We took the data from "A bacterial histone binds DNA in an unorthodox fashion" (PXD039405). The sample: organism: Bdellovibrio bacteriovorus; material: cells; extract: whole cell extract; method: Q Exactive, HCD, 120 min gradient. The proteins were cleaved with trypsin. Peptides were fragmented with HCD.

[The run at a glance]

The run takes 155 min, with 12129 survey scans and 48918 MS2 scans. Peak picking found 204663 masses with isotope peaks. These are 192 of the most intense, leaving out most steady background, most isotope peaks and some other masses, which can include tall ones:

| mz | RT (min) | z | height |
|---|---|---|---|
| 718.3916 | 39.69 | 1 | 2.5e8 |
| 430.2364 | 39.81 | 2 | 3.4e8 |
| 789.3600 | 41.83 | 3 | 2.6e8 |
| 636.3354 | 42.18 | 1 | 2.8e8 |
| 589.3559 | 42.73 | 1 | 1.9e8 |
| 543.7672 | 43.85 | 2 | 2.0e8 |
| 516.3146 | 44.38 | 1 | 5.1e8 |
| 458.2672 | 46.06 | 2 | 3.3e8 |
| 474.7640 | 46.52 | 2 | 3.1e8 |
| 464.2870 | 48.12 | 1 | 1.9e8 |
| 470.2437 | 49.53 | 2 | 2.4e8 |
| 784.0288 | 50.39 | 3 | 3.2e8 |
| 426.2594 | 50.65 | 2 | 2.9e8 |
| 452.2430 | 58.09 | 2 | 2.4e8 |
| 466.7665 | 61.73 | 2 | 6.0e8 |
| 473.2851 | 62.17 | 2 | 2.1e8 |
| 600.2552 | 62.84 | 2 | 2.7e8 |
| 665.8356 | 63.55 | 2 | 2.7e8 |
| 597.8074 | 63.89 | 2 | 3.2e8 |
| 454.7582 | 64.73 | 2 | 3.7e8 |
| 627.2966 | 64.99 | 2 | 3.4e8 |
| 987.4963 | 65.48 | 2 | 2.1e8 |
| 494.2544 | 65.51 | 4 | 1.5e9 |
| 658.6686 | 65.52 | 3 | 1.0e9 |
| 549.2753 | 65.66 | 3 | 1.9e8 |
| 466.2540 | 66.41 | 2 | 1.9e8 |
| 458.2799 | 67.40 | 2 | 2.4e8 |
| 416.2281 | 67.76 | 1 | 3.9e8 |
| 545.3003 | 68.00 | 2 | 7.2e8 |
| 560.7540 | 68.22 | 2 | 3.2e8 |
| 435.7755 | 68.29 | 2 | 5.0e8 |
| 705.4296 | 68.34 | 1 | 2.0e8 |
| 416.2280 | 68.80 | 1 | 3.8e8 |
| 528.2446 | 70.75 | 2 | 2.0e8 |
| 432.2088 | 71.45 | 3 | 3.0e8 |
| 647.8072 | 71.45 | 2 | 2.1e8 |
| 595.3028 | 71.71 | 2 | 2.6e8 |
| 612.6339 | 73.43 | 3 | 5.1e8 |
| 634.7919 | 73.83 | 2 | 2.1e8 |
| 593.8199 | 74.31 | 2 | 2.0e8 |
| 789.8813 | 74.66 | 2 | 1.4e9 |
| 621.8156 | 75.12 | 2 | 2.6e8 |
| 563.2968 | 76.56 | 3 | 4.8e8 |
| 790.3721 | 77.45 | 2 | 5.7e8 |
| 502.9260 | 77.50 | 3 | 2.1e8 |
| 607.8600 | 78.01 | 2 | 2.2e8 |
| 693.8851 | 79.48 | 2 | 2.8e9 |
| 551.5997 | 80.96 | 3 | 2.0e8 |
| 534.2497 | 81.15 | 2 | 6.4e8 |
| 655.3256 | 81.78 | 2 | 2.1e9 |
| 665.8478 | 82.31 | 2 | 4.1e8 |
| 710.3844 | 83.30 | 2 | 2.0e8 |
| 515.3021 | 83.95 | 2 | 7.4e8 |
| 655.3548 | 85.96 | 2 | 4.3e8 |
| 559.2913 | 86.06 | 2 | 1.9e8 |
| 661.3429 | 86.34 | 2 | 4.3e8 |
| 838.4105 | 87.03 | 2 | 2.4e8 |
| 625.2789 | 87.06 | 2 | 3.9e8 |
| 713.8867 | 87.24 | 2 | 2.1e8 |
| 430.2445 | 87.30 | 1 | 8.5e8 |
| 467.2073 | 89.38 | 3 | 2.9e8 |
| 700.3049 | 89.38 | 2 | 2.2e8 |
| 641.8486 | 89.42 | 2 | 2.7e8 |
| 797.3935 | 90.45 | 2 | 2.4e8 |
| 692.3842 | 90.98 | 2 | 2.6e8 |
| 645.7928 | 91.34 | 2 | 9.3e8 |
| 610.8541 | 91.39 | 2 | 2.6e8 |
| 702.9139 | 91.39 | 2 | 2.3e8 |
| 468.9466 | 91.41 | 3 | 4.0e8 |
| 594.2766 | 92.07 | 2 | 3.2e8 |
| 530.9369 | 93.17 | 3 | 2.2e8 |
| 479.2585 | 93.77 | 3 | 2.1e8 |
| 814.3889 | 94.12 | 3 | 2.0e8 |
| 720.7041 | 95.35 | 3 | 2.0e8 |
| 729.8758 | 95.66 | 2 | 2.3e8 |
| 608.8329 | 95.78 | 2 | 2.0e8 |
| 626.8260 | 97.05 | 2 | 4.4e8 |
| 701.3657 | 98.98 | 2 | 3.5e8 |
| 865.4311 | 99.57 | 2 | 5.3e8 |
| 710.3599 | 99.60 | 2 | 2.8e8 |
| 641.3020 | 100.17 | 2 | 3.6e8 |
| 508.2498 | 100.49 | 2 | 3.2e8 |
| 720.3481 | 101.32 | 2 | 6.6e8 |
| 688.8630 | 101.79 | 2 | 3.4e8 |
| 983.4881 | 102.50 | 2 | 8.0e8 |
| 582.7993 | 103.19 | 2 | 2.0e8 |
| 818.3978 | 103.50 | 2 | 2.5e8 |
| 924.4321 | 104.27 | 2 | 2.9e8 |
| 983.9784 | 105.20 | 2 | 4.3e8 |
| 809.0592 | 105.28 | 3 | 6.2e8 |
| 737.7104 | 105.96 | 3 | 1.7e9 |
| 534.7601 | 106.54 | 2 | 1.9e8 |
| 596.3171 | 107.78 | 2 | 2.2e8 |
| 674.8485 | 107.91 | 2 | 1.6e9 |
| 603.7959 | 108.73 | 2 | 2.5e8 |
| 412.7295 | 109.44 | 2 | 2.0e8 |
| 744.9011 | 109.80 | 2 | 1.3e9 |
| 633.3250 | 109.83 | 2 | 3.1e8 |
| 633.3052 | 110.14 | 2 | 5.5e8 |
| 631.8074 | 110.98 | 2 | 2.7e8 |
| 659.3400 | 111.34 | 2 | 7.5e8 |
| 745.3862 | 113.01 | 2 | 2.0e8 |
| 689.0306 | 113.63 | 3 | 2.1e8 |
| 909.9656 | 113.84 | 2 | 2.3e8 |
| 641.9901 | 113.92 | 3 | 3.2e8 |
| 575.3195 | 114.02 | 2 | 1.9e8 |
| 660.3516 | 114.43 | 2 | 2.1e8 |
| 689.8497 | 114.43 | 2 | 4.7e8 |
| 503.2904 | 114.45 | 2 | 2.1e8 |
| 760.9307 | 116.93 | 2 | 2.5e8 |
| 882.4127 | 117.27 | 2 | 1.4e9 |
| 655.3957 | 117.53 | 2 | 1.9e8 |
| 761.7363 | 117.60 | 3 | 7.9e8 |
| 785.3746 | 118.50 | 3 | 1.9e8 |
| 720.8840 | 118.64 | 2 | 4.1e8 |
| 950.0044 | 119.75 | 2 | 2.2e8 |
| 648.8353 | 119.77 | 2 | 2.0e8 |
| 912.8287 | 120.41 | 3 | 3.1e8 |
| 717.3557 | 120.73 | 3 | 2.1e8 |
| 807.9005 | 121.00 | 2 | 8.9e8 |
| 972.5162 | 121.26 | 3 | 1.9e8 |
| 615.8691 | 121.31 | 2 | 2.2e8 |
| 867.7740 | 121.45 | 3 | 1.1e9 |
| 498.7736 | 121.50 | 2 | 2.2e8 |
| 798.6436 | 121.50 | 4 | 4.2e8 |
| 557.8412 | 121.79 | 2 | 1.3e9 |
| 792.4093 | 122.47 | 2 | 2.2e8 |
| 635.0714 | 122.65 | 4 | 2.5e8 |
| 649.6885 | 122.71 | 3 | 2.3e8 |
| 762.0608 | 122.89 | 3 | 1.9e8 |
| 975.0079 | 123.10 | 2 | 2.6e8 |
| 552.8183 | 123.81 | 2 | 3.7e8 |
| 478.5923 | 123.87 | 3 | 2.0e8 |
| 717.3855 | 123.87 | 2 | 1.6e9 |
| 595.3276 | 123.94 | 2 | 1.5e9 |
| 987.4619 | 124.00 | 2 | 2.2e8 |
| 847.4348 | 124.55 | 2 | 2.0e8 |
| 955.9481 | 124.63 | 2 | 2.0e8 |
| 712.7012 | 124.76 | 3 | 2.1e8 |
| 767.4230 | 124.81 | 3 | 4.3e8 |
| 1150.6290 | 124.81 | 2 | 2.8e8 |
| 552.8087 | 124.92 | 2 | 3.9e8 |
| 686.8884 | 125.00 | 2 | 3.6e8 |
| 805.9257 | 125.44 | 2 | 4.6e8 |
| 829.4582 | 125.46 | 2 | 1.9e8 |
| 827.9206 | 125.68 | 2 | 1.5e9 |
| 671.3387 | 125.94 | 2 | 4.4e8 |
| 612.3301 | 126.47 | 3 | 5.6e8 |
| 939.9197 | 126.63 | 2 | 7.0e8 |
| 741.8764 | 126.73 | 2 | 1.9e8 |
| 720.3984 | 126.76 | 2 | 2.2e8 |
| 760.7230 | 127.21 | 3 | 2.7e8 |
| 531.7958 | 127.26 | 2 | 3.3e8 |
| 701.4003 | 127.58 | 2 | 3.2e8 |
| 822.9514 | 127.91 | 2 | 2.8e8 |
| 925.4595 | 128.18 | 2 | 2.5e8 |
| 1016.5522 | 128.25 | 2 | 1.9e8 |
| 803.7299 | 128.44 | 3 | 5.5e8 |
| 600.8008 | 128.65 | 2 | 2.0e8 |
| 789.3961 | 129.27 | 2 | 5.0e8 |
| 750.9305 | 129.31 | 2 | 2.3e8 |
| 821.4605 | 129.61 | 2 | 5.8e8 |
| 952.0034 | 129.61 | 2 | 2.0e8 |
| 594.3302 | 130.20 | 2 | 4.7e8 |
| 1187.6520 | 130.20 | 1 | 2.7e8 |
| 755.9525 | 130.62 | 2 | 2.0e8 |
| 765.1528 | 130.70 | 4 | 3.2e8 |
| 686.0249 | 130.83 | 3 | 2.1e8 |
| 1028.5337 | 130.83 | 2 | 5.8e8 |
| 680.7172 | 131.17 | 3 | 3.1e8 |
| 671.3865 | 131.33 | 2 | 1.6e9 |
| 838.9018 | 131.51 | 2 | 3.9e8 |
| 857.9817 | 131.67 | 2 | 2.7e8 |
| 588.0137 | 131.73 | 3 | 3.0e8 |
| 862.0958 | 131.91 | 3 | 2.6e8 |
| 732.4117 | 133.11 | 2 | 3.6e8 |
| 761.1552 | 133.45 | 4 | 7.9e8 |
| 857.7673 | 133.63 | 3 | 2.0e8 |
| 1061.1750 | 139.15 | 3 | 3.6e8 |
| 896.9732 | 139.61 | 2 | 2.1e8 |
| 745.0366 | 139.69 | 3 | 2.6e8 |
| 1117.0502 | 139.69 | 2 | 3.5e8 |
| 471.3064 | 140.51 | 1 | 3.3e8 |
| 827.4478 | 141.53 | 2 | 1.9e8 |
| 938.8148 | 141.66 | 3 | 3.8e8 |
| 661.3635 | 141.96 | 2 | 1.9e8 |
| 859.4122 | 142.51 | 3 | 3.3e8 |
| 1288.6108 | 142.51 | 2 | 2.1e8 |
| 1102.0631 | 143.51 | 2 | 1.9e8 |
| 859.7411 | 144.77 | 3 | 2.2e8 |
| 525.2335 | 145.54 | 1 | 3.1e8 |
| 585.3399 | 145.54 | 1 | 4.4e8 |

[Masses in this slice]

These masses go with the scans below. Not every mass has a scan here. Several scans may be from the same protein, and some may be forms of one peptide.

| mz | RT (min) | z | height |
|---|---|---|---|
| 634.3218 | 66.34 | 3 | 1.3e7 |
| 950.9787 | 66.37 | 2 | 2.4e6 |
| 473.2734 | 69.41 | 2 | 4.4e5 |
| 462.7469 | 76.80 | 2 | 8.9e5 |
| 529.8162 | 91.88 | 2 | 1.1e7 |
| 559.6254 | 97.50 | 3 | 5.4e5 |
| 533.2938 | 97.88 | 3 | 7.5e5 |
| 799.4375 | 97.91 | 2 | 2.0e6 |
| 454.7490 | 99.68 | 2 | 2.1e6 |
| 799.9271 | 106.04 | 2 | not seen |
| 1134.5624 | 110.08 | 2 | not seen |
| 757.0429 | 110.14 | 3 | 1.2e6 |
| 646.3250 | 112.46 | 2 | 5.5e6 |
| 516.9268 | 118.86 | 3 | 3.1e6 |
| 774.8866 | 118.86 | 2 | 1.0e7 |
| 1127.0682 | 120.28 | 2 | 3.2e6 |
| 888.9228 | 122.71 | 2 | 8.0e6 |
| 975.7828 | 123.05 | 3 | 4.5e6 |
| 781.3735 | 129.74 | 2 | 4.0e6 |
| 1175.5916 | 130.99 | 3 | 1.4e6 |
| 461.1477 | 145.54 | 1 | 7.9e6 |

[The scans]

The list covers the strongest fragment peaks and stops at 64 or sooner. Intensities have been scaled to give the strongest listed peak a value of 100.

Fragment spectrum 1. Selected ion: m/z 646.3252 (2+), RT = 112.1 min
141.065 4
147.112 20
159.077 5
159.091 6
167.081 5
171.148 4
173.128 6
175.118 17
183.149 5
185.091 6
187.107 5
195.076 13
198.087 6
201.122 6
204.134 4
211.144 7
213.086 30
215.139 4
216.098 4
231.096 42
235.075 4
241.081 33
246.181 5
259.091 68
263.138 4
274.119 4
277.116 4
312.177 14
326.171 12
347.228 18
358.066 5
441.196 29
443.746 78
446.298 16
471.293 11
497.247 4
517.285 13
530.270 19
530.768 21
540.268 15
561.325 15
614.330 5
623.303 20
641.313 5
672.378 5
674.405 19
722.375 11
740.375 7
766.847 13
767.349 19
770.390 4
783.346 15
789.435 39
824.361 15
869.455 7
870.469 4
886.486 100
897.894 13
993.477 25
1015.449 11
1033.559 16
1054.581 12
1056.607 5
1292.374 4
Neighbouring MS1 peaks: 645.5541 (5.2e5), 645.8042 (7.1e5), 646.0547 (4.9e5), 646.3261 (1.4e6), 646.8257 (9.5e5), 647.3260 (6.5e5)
Peptide candidates:
* EEFPDLDVTVK (firm)
Fragment matches:
y1 147.11
y2 246.18
y3 347.23
y4 446.30
y5 561.33
y6 674.41
y7 789.44
y8 886.49
y8^2 443.75
y9 1033.56
y9^2 517.29
b2 259.09
y8-NH3 869.46
b2-H2O 241.08
a2 231.10
internal-VT-CO 173.13
internal-PD-CO 185.09
internal-VT 201.12
internal-PD 213.09
internal-EF 277.12
internal-PDL 326.17
internal-PDLD 441.20
internal-PDLDV 540.27
internal-PDLDVT 641.31

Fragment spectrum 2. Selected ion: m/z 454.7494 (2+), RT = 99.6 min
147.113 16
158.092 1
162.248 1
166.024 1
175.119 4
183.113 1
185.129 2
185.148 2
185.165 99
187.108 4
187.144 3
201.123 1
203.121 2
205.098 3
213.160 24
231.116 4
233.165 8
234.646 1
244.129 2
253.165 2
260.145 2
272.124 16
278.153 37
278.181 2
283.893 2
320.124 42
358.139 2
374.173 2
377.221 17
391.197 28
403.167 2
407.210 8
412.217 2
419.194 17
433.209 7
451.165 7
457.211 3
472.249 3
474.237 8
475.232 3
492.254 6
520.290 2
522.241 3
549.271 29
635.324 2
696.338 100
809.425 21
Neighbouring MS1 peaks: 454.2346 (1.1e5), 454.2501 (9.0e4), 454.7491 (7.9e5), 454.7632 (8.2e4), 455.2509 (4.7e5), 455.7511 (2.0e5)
Peptide candidates:
* VLFGDVMK (firm)
Fragment matches:
y1 147.11
y2 278.15
y3 377.22
y4 492.25
y5 549.27
y6 696.34
y7 809.43
b2 213.16
y2-H2O 260.15
y4-H2O 474.24
a2 185.17
internal-VM-CO 203.12
internal-FG 205.10
internal-VM 231.12
internal-GDV 272.12
internal-FGD 320.12
internal-GDVM 403.17
internal-FGDV 419.19
internal-LFGD 433.21

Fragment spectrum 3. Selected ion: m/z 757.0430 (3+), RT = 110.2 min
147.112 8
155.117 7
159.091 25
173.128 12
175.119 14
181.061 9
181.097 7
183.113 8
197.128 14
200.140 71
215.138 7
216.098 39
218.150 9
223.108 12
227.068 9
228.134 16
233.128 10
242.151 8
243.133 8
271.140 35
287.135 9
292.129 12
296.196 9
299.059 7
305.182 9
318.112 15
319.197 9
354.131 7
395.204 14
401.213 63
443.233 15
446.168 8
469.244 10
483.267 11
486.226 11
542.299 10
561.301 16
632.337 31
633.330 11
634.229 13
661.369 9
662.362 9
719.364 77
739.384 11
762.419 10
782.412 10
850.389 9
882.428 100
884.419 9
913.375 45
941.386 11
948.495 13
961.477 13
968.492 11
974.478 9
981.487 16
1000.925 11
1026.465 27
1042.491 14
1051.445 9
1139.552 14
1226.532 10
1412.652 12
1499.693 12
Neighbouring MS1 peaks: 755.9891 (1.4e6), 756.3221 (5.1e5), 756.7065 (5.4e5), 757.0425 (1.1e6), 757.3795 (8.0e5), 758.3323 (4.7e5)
Peptide candidates:
* NIPVVM[Oxidation]VSESGASVYSASEVAR selected as M+1 (good)
Fragment matches:
y1 175.12
y5 561.30
y6 632.34
y7 719.36
y8 882.43
y9 981.49
y11 1139.55
y14 1412.65
y15 1499.69
b2 228.13
b9-NH3 968.49
a2 200.14
internal-SGA 216.10
internal-PVV 296.20
internal-PVVM[Oxidation] 443.23
internal-PVVM[Oxidation]V 542.30

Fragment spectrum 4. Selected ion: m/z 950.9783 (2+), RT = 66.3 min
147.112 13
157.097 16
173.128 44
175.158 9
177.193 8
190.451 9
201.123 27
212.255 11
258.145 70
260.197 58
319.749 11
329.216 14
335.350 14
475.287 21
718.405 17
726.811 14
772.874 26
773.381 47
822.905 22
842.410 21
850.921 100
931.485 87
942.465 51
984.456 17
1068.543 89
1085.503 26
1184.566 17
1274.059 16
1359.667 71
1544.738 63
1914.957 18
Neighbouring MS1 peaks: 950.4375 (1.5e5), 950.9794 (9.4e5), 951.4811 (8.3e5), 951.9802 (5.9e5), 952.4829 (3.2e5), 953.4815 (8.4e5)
Peptide candidates:
* SIGVGQYQHDVNQSQLK (firm)
Fragment matches:
y1 147.11
y2 260.20
y4 475.29
y8 931.49
y9 1068.54
y11 1359.67
y13 1544.74
y13^2 772.87
y15^2 850.92
b2 201.12
b3 258.15
b10 1085.50
b11 1184.57
y15-NH3^2 842.41
a2 173.13
p-NH3^2 942.47
internal-GV 157.10
y13^2 iso1 773.38

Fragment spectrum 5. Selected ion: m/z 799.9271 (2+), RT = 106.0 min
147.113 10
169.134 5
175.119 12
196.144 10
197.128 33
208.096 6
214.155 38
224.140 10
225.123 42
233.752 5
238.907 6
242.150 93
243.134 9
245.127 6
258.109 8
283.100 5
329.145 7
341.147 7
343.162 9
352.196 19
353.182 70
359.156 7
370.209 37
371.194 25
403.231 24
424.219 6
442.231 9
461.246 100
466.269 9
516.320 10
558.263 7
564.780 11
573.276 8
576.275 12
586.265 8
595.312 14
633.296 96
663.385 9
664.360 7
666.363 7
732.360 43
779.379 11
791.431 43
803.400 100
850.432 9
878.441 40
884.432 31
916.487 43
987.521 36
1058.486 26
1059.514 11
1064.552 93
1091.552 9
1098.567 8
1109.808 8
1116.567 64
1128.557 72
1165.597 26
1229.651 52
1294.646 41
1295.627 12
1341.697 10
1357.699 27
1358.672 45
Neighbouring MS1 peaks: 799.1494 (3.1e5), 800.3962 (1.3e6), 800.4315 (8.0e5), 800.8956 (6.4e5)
Peptide candidates:
* QIQIEAIAVGN[Deamidated]GTAGR (firm)
Fragment matches:
y1 175.12
y5 461.25
y6 576.28
y7 633.30
y8 732.36
y9 803.40
y10 916.49
y11 987.52
y12 1116.57
y13 1229.65
y14 1357.70
b2 242.15
b3 370.21
y6-H2O 558.26
y12-H2O 1098.57
b2-H2O 224.14
b2-NH3 225.12
b3-H2O 352.20
b3-NH3 353.18
b4-NH3 466.27
b5-NH3 595.31
a2 214.16
internal-IE 243.13
internal-VGN[Deamidated]G 329.15
internal-AVGN[Deamidated] 343.16
internal-QIE 371.19
internal-QIEA 442.23

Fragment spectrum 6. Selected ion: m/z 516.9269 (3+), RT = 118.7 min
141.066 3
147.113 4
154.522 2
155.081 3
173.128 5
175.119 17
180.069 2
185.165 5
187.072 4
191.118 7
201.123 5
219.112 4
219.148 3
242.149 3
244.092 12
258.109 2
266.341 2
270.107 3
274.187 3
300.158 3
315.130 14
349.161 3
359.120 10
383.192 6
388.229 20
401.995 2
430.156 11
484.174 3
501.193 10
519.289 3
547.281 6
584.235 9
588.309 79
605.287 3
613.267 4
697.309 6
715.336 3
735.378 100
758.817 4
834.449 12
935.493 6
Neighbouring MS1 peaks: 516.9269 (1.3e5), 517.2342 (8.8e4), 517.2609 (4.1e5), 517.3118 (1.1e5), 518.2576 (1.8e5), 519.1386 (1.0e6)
Peptide candidates:
* ADQDAITVFAENVR (firm)
Fragment matches:
y1 175.12
y2 274.19
y3 388.23
y5 588.31
y6 735.38
y7 834.45
y8 935.49
b2 187.07
b3 315.13
b4 430.16
b5 501.19
b7-H2O 697.31
internal-TV-CO 173.13
internal-FA-CO 191.12
internal-TV 201.12
internal-FA 219.11
internal-DQ 244.09
internal-DAI 300.16
internal-DQD 359.12

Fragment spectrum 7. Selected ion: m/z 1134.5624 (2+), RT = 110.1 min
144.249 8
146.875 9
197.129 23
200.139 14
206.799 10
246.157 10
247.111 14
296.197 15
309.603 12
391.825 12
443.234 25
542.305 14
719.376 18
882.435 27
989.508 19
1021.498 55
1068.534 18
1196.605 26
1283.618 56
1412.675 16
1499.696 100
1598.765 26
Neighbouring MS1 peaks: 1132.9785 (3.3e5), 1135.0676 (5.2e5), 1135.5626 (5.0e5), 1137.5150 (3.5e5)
Peptide candidates:
* NIPVVM[Oxidation]VSESGASVYSASEVAR (good)
Fragment matches:
y2 246.16
y7 719.38
y8 882.44
y10 1068.53
y12 1196.61
y13 1283.62
y14 1412.68
y15 1499.70
y16 1598.77
a2 200.14
internal-PV 197.13
internal-VM[Oxidation] 247.11
internal-PVV 296.20
internal-PVVM[Oxidation] 443.23
internal-PVVM[Oxidation]V 542.31

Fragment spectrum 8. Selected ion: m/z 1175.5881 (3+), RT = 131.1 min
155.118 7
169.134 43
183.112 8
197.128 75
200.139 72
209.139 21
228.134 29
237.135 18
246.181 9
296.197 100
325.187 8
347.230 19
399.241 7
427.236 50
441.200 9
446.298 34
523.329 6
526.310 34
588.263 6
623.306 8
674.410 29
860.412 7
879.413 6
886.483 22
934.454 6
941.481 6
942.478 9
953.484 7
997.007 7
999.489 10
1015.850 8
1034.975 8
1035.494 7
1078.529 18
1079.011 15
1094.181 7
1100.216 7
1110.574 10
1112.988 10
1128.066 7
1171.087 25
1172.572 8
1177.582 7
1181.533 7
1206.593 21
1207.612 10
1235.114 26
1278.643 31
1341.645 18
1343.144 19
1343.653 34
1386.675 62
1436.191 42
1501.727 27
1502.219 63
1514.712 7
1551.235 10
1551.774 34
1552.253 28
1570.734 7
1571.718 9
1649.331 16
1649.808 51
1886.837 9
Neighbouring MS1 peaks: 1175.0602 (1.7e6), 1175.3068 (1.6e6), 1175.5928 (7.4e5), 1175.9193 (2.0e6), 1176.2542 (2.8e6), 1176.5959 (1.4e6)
Compared with scan 1, this peptide measures about 2233.11 Da heavier. The peaks in common include that scan's y2, y3, y4, y6 and y8.
Peptide candidates:
* NIPVVMVSESGASVYSASEVAREEFPDLDVTVK (firm)
Fragment matches:
y2 246.18
y3 347.23
y4 446.30
y6 674.41
y8 886.48
y21^2 1171.09
y22^2 1206.59
y23^2 1235.11
y24^2 1278.64
y25^2 1343.14
y26^2 1386.68
y27^2 1436.19
y28^2 1501.73
y29^2 1551.24
y31^2 1649.33
b2 228.13
b3 325.19
b5 523.33
a2 200.14
internal-PVV 296.20
internal-PVVM 427.24
internal-PDLD 441.20
internal-PVVMV 526.31
y25^2 iso1 1343.65
y28^2 iso1 1502.22

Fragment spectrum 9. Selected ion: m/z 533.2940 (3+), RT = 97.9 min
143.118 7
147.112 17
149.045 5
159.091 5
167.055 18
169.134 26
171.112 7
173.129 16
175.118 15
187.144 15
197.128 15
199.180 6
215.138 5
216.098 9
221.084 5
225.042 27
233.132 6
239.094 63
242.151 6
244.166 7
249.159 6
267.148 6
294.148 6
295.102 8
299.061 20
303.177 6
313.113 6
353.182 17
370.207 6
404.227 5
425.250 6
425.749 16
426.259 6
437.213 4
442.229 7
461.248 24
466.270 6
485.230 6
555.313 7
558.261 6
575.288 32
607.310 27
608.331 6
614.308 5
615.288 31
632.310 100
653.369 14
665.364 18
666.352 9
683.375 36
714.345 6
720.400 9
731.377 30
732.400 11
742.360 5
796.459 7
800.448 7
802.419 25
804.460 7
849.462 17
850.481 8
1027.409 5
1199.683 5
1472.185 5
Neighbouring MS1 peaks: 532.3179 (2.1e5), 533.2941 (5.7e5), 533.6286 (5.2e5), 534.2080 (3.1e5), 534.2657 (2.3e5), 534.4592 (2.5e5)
Relative to scan 5, the neutral mass is about 0.98 Da lighter. The peaks in common include scan 5's b2, b3, y1 and y5. Shifted by that mass: that scan's y6 to 575.29, y7 to 632.31, y8 to 731.38, y9 to 802.42.
Peptide candidates:
* QIQIEAIAVGNGTAGR (firm)
Fragment matches:
y1 175.12
y3 303.18
y4 404.23
y5 461.25
y6 575.29
y7 632.31
y8 731.38
y9 802.42
b2 242.15
b3 370.21
b6 683.38
b7 796.46
y6-NH3 558.26
y7-H2O 614.31
y7-NH3 615.29
y8-NH3 714.35
b3-NH3 353.18
b4-NH3 466.27
b6-H2O 665.36
b6-NH3 666.35
b8-NH3 850.48
internal-AV-CO 143.12
internal-AV 171.11
internal-QIEA 442.23

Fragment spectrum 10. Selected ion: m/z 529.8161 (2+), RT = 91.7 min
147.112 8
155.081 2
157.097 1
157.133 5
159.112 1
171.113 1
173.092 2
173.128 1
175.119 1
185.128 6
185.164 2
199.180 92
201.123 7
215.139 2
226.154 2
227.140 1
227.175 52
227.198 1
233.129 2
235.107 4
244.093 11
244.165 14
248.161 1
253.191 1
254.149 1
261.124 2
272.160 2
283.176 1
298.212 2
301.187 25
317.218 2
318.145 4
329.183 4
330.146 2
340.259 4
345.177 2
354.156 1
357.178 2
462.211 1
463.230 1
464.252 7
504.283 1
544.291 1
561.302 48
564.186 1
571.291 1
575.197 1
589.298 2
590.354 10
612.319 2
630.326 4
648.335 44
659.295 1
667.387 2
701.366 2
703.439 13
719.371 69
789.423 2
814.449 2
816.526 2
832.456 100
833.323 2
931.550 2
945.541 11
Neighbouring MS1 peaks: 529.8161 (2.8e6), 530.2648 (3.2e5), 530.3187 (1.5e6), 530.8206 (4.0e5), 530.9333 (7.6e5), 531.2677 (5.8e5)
Peptide candidates:
* LLLASPYGPK (firm)
Fragment matches:
y1 147.11
y2 244.17
y3 301.19
y4 464.25
y5 561.30
y6 648.34
y7 719.37
y8 832.46
y9 945.54
b2 227.18
b3 340.26
y2-H2O 226.15
y2-NH3 227.14
y3-H2O 283.18
y6-H2O 630.33
y7-H2O 701.37
y8-H2O 814.45
a2 199.18
internal-GP 155.08
internal-LA-CO 157.13
internal-LA 185.13
internal-PY-CO 233.13
internal-LAS-H2O 254.15
internal-PY 261.12
internal-LAS 272.16
internal-LLA 298.21
internal-PYG 318.15

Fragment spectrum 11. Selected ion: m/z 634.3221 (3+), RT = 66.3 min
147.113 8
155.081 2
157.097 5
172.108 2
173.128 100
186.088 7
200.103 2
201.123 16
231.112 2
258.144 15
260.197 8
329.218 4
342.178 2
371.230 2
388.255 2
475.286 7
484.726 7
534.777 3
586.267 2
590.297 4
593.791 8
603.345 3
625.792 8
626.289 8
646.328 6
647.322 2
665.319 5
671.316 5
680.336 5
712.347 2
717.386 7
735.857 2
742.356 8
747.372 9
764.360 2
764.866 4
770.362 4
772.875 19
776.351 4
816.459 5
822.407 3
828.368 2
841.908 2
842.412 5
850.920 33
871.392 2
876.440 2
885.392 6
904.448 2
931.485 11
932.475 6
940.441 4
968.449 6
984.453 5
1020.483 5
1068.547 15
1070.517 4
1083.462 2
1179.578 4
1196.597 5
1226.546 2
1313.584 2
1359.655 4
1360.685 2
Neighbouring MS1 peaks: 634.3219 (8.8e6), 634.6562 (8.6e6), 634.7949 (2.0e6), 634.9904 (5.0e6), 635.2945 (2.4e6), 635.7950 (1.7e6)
The same neutral mass as scan 4, at another charge and at about the same time. Shared peaks include that scan's y1, y2, y4, y8, y9, y11, y13^2 and y15^2.
Peptide candidates:
* SIGVGQYQHDVNQSQLK (firm)
Fragment matches:
y1 147.11
y2 260.20
y3 388.26
y4 475.29
y5 603.35
y6 717.39
y7 816.46
y8 931.49
y9 1068.55
y9^2 534.78
y10 1196.60
y11 1359.66
y11^2 680.34
y13^2 772.88
y14^2 822.41
y15^2 850.92
b2 201.12
b3 258.14
y3-NH3 371.23
y10-NH3 1179.58
y10-NH3^2 590.30
y12-NH3^2 735.86
y13-NH3^2 764.36
y15-H2O^2 841.91
y15-NH3^2 842.41
a2 173.13
internal-GV 157.10
internal-GQ 186.09
internal-VNQ 342.18

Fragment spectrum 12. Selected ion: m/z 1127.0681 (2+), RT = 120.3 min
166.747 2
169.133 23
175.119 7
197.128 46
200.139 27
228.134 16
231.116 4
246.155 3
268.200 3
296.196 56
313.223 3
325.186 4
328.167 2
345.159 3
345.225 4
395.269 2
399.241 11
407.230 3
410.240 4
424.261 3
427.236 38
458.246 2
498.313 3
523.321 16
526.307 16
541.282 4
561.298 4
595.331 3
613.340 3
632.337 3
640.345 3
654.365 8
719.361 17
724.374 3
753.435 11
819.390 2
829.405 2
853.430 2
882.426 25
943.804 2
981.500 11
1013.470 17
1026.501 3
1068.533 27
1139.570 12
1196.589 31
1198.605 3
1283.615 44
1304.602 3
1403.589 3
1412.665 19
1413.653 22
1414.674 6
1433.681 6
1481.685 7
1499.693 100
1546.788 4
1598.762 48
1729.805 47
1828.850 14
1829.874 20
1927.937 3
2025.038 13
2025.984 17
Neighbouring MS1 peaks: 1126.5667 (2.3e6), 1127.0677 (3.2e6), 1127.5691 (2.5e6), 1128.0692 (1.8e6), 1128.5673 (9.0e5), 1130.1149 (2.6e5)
Peptide candidates:
* NIPVVMVSESGASVYSASEVAR selected as M+1 (firm)
Fragment matches:
y1 175.12
y2 246.16
y3 345.23
y5 561.30
y6 632.34
y7 719.36
y8 882.43
y9 981.50
y10 1068.53
y11 1139.57
y12 1196.59
y13 1283.62
y14 1412.67
y15 1499.69
y16 1598.76
y17 1729.81
y19 1927.94
b2 228.13
b3 325.19
b4 424.26
b5 523.32
b6 654.37
b7 753.44
y15-H2O 1481.69
b4-NH3 407.23
a2 200.14
internal-PV-CO 169.13
internal-PV 197.13
internal-VM 231.12
internal-PVV 296.20
internal-PVVM 427.24
internal-PVVMV 526.31
internal-PVVMVS 613.34

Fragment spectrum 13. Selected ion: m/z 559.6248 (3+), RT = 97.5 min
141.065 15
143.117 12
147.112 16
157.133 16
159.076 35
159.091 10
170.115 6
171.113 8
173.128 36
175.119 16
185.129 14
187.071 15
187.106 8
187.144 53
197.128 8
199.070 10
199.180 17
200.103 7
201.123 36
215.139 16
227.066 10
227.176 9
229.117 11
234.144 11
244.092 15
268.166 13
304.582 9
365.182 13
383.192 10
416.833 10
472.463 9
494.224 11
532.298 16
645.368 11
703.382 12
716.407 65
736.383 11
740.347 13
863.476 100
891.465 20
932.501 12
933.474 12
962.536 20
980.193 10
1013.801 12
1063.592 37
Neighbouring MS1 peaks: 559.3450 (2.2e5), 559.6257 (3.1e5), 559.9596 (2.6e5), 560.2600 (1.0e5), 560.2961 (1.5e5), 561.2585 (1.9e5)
Against scan 6, this peptide measures about 128.09 Da heavier. Recurring here: scan 6's b2. Moved by the same mass: scan 6's y5 to 716.41 (y6 here), y6 to 863.48 (y7 here), y7 to 962.54 (y8 here), y8 to 1063.59 (y9 here).
Peptide candidates:
* ADQDAITVFAENVRK (firm)
Fragment matches:
y1 147.11
y5 645.37
y6 716.41
y7 863.48
y8 962.54
y9 1063.59
y9^2 532.30
b2 187.07
a2 159.08

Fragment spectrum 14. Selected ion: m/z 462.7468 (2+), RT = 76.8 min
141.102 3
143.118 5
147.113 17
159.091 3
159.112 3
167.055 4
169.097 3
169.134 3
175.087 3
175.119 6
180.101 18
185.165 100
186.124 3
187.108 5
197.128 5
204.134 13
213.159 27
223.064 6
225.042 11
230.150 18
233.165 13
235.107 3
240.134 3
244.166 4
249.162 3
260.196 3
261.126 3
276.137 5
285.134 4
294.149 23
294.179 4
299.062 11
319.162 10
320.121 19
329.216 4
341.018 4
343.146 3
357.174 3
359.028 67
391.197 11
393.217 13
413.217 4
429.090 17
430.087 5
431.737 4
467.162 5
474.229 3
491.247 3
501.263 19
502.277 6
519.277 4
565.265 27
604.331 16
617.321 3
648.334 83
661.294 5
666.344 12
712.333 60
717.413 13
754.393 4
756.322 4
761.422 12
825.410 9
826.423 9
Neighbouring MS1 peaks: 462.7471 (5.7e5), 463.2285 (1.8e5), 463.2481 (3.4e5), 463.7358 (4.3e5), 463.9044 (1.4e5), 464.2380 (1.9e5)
Against scan 2, the neutral mass is about 15.99 Da heavier. The peaks in common include scan 2's b2 and y1. Shifted by that mass: that scan's y2 to 294.15, y3 to 393.22, y5 to 565.27, y6 to 712.33, y7 to 825.41.
Peptide candidates:
* VLFGDVM[Oxidation]K (firm)
Fragment matches:
y1 147.11
y2 294.15
y3 393.22
y5 565.27
y6 712.33
y7 825.41
y7^2 413.22
b2 213.16
y2-CH4SO 230.15
y2-H2O 276.14
y3-CH4SO 329.22
y5-CH4SO 501.26
y6-CH4SO 648.33
y7-CH4SO 761.42
a2 185.17
internal-FGD 320.12

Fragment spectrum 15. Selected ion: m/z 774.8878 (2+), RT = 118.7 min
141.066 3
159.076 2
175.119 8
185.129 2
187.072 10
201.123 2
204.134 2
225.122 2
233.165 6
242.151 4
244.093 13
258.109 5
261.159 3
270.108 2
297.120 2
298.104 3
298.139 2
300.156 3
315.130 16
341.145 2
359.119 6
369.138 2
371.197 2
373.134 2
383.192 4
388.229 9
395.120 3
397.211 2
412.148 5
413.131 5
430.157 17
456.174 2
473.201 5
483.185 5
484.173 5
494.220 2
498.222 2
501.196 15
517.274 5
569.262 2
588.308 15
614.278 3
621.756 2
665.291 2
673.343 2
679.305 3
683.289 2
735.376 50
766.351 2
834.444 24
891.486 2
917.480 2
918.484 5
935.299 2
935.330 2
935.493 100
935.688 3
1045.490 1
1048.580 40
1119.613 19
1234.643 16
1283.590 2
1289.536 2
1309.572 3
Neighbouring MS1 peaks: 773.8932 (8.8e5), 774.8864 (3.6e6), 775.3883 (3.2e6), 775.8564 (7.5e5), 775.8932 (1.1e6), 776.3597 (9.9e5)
Same neutral mass as scan 6, at another charge and at about the same time. Shared peaks include scan 6's b4, b5, y1, y3, y5, y6, y7 and y8.
Peptide candidates:
* ADQDAITVFAENVR (firm)
Fragment matches:
y1 175.12
y3 388.23
y4 517.27
y5 588.31
y6 735.38
y7 834.44
y8 935.49
y9 1048.58
y10 1119.61
y11 1234.64
b2 187.07
b3 315.13
b4 430.16
b5 501.20
b6 614.28
y8-H2O 917.48
y12-NH3^2 673.34
b3-H2O 297.12
b3-NH3 298.10
b4-H2O 412.15
b4-NH3 413.13
b5-H2O 483.19
b5-NH3 484.17
a2 159.08
a5 473.20
internal-AI 185.13
internal-TV 201.12
internal-DQ 244.09
internal-DAI 300.16
internal-DQD 359.12

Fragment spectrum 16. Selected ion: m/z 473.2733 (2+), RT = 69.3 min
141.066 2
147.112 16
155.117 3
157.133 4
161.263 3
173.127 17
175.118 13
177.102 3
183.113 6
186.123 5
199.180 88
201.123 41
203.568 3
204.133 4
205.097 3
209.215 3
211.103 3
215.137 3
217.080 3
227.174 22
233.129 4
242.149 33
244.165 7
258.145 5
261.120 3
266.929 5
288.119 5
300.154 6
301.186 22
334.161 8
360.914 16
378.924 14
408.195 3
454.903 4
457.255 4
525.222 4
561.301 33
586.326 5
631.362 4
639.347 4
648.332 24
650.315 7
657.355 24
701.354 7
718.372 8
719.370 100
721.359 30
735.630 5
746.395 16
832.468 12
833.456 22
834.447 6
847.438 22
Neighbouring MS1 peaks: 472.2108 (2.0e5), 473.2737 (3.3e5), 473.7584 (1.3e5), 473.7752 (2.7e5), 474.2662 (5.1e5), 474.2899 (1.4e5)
Against scan 10, this peptide measures about 113.09 Da lighter. Recurring here: scan 10's b2, y1, y2, y3, y5, y6 and y7.
Peptide candidates:
* LLASPYGPK (firm)
Fragment matches:
y1 147.11
y2 244.17
y3 301.19
y5 561.30
y6 648.33
y7 719.37
b2 227.17
y7-H2O 701.35
a2 199.18
internal-PY-CO 233.13
internal-PY 261.12

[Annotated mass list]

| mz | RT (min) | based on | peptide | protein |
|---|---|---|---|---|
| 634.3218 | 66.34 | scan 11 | SIGVGQYQHDVNQSQLK | S1 motif domain-containing protein (Q6MPA5) |
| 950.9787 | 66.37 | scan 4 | SIGVGQYQHDVNQSQLK | S1 motif domain-containing protein (Q6MPA5) |
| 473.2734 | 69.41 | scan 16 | LLASPYGPK | S1 motif domain-containing protein (Q6MPA5) |
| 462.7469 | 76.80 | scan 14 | VLFGDVM[Oxidation]K | S1 motif domain-containing protein (Q6MPA5) |
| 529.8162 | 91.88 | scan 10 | LLLASPYGPK | S1 motif domain-containing protein (Q6MPA5) |
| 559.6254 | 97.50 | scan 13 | ADQDAITVFAENVRK | S1 motif domain-containing protein (Q6MPA5) |
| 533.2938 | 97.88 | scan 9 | QIQIEAIAVGNGTAGR | S1 motif domain-containing protein (Q6MPA5) |
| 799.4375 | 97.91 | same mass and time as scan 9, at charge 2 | QIQIEAIAVGNGTAGR | S1 motif domain-containing protein (Q6MPA5) |
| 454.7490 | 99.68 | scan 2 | VLFGDVMK | S1 motif domain-containing protein (Q6MPA5) |
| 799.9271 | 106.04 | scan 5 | QIQIEAIAVGN[Deamidated]GTAGR | S1 motif domain-containing protein (Q6MPA5) |
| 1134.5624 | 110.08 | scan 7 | NIPVVM[Oxidation]VSESGASVYSASEVAR | S1 motif domain-containing protein (Q6MPA5) |
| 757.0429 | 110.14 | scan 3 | NIPVVM[Oxidation]VSESGASVYSASEVAR selected as M+1 | S1 motif domain-containing protein (Q6MPA5) |
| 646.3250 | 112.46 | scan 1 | EEFPDLDVTVK | S1 motif domain-containing protein (Q6MPA5) |
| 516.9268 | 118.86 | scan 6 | ADQDAITVFAENVR | S1 motif domain-containing protein (Q6MPA5) |
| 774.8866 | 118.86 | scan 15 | ADQDAITVFAENVR | S1 motif domain-containing protein (Q6MPA5) |
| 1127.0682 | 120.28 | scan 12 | NIPVVMVSESGASVYSASEVAR selected as M+1 | S1 motif domain-containing protein (Q6MPA5) |
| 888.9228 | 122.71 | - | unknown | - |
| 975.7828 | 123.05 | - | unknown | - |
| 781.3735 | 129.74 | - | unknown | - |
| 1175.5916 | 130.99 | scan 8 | NIPVVMVSESGASVYSASEVAREEFPDLDVTVK | S1 motif domain-containing protein (Q6MPA5) |
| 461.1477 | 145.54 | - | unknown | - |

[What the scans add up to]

- Scans 1, 2, 3, 4, 5, 6, 7, 8, 9, 10, 11, 12, 13, 14, 15 and 16: 10 peptides of S1 motif domain-containing protein (Bd0954, Q6MPA5). These scans cover residues 303-327, 370-393, 409-441 and 464-480 of its 780 residues.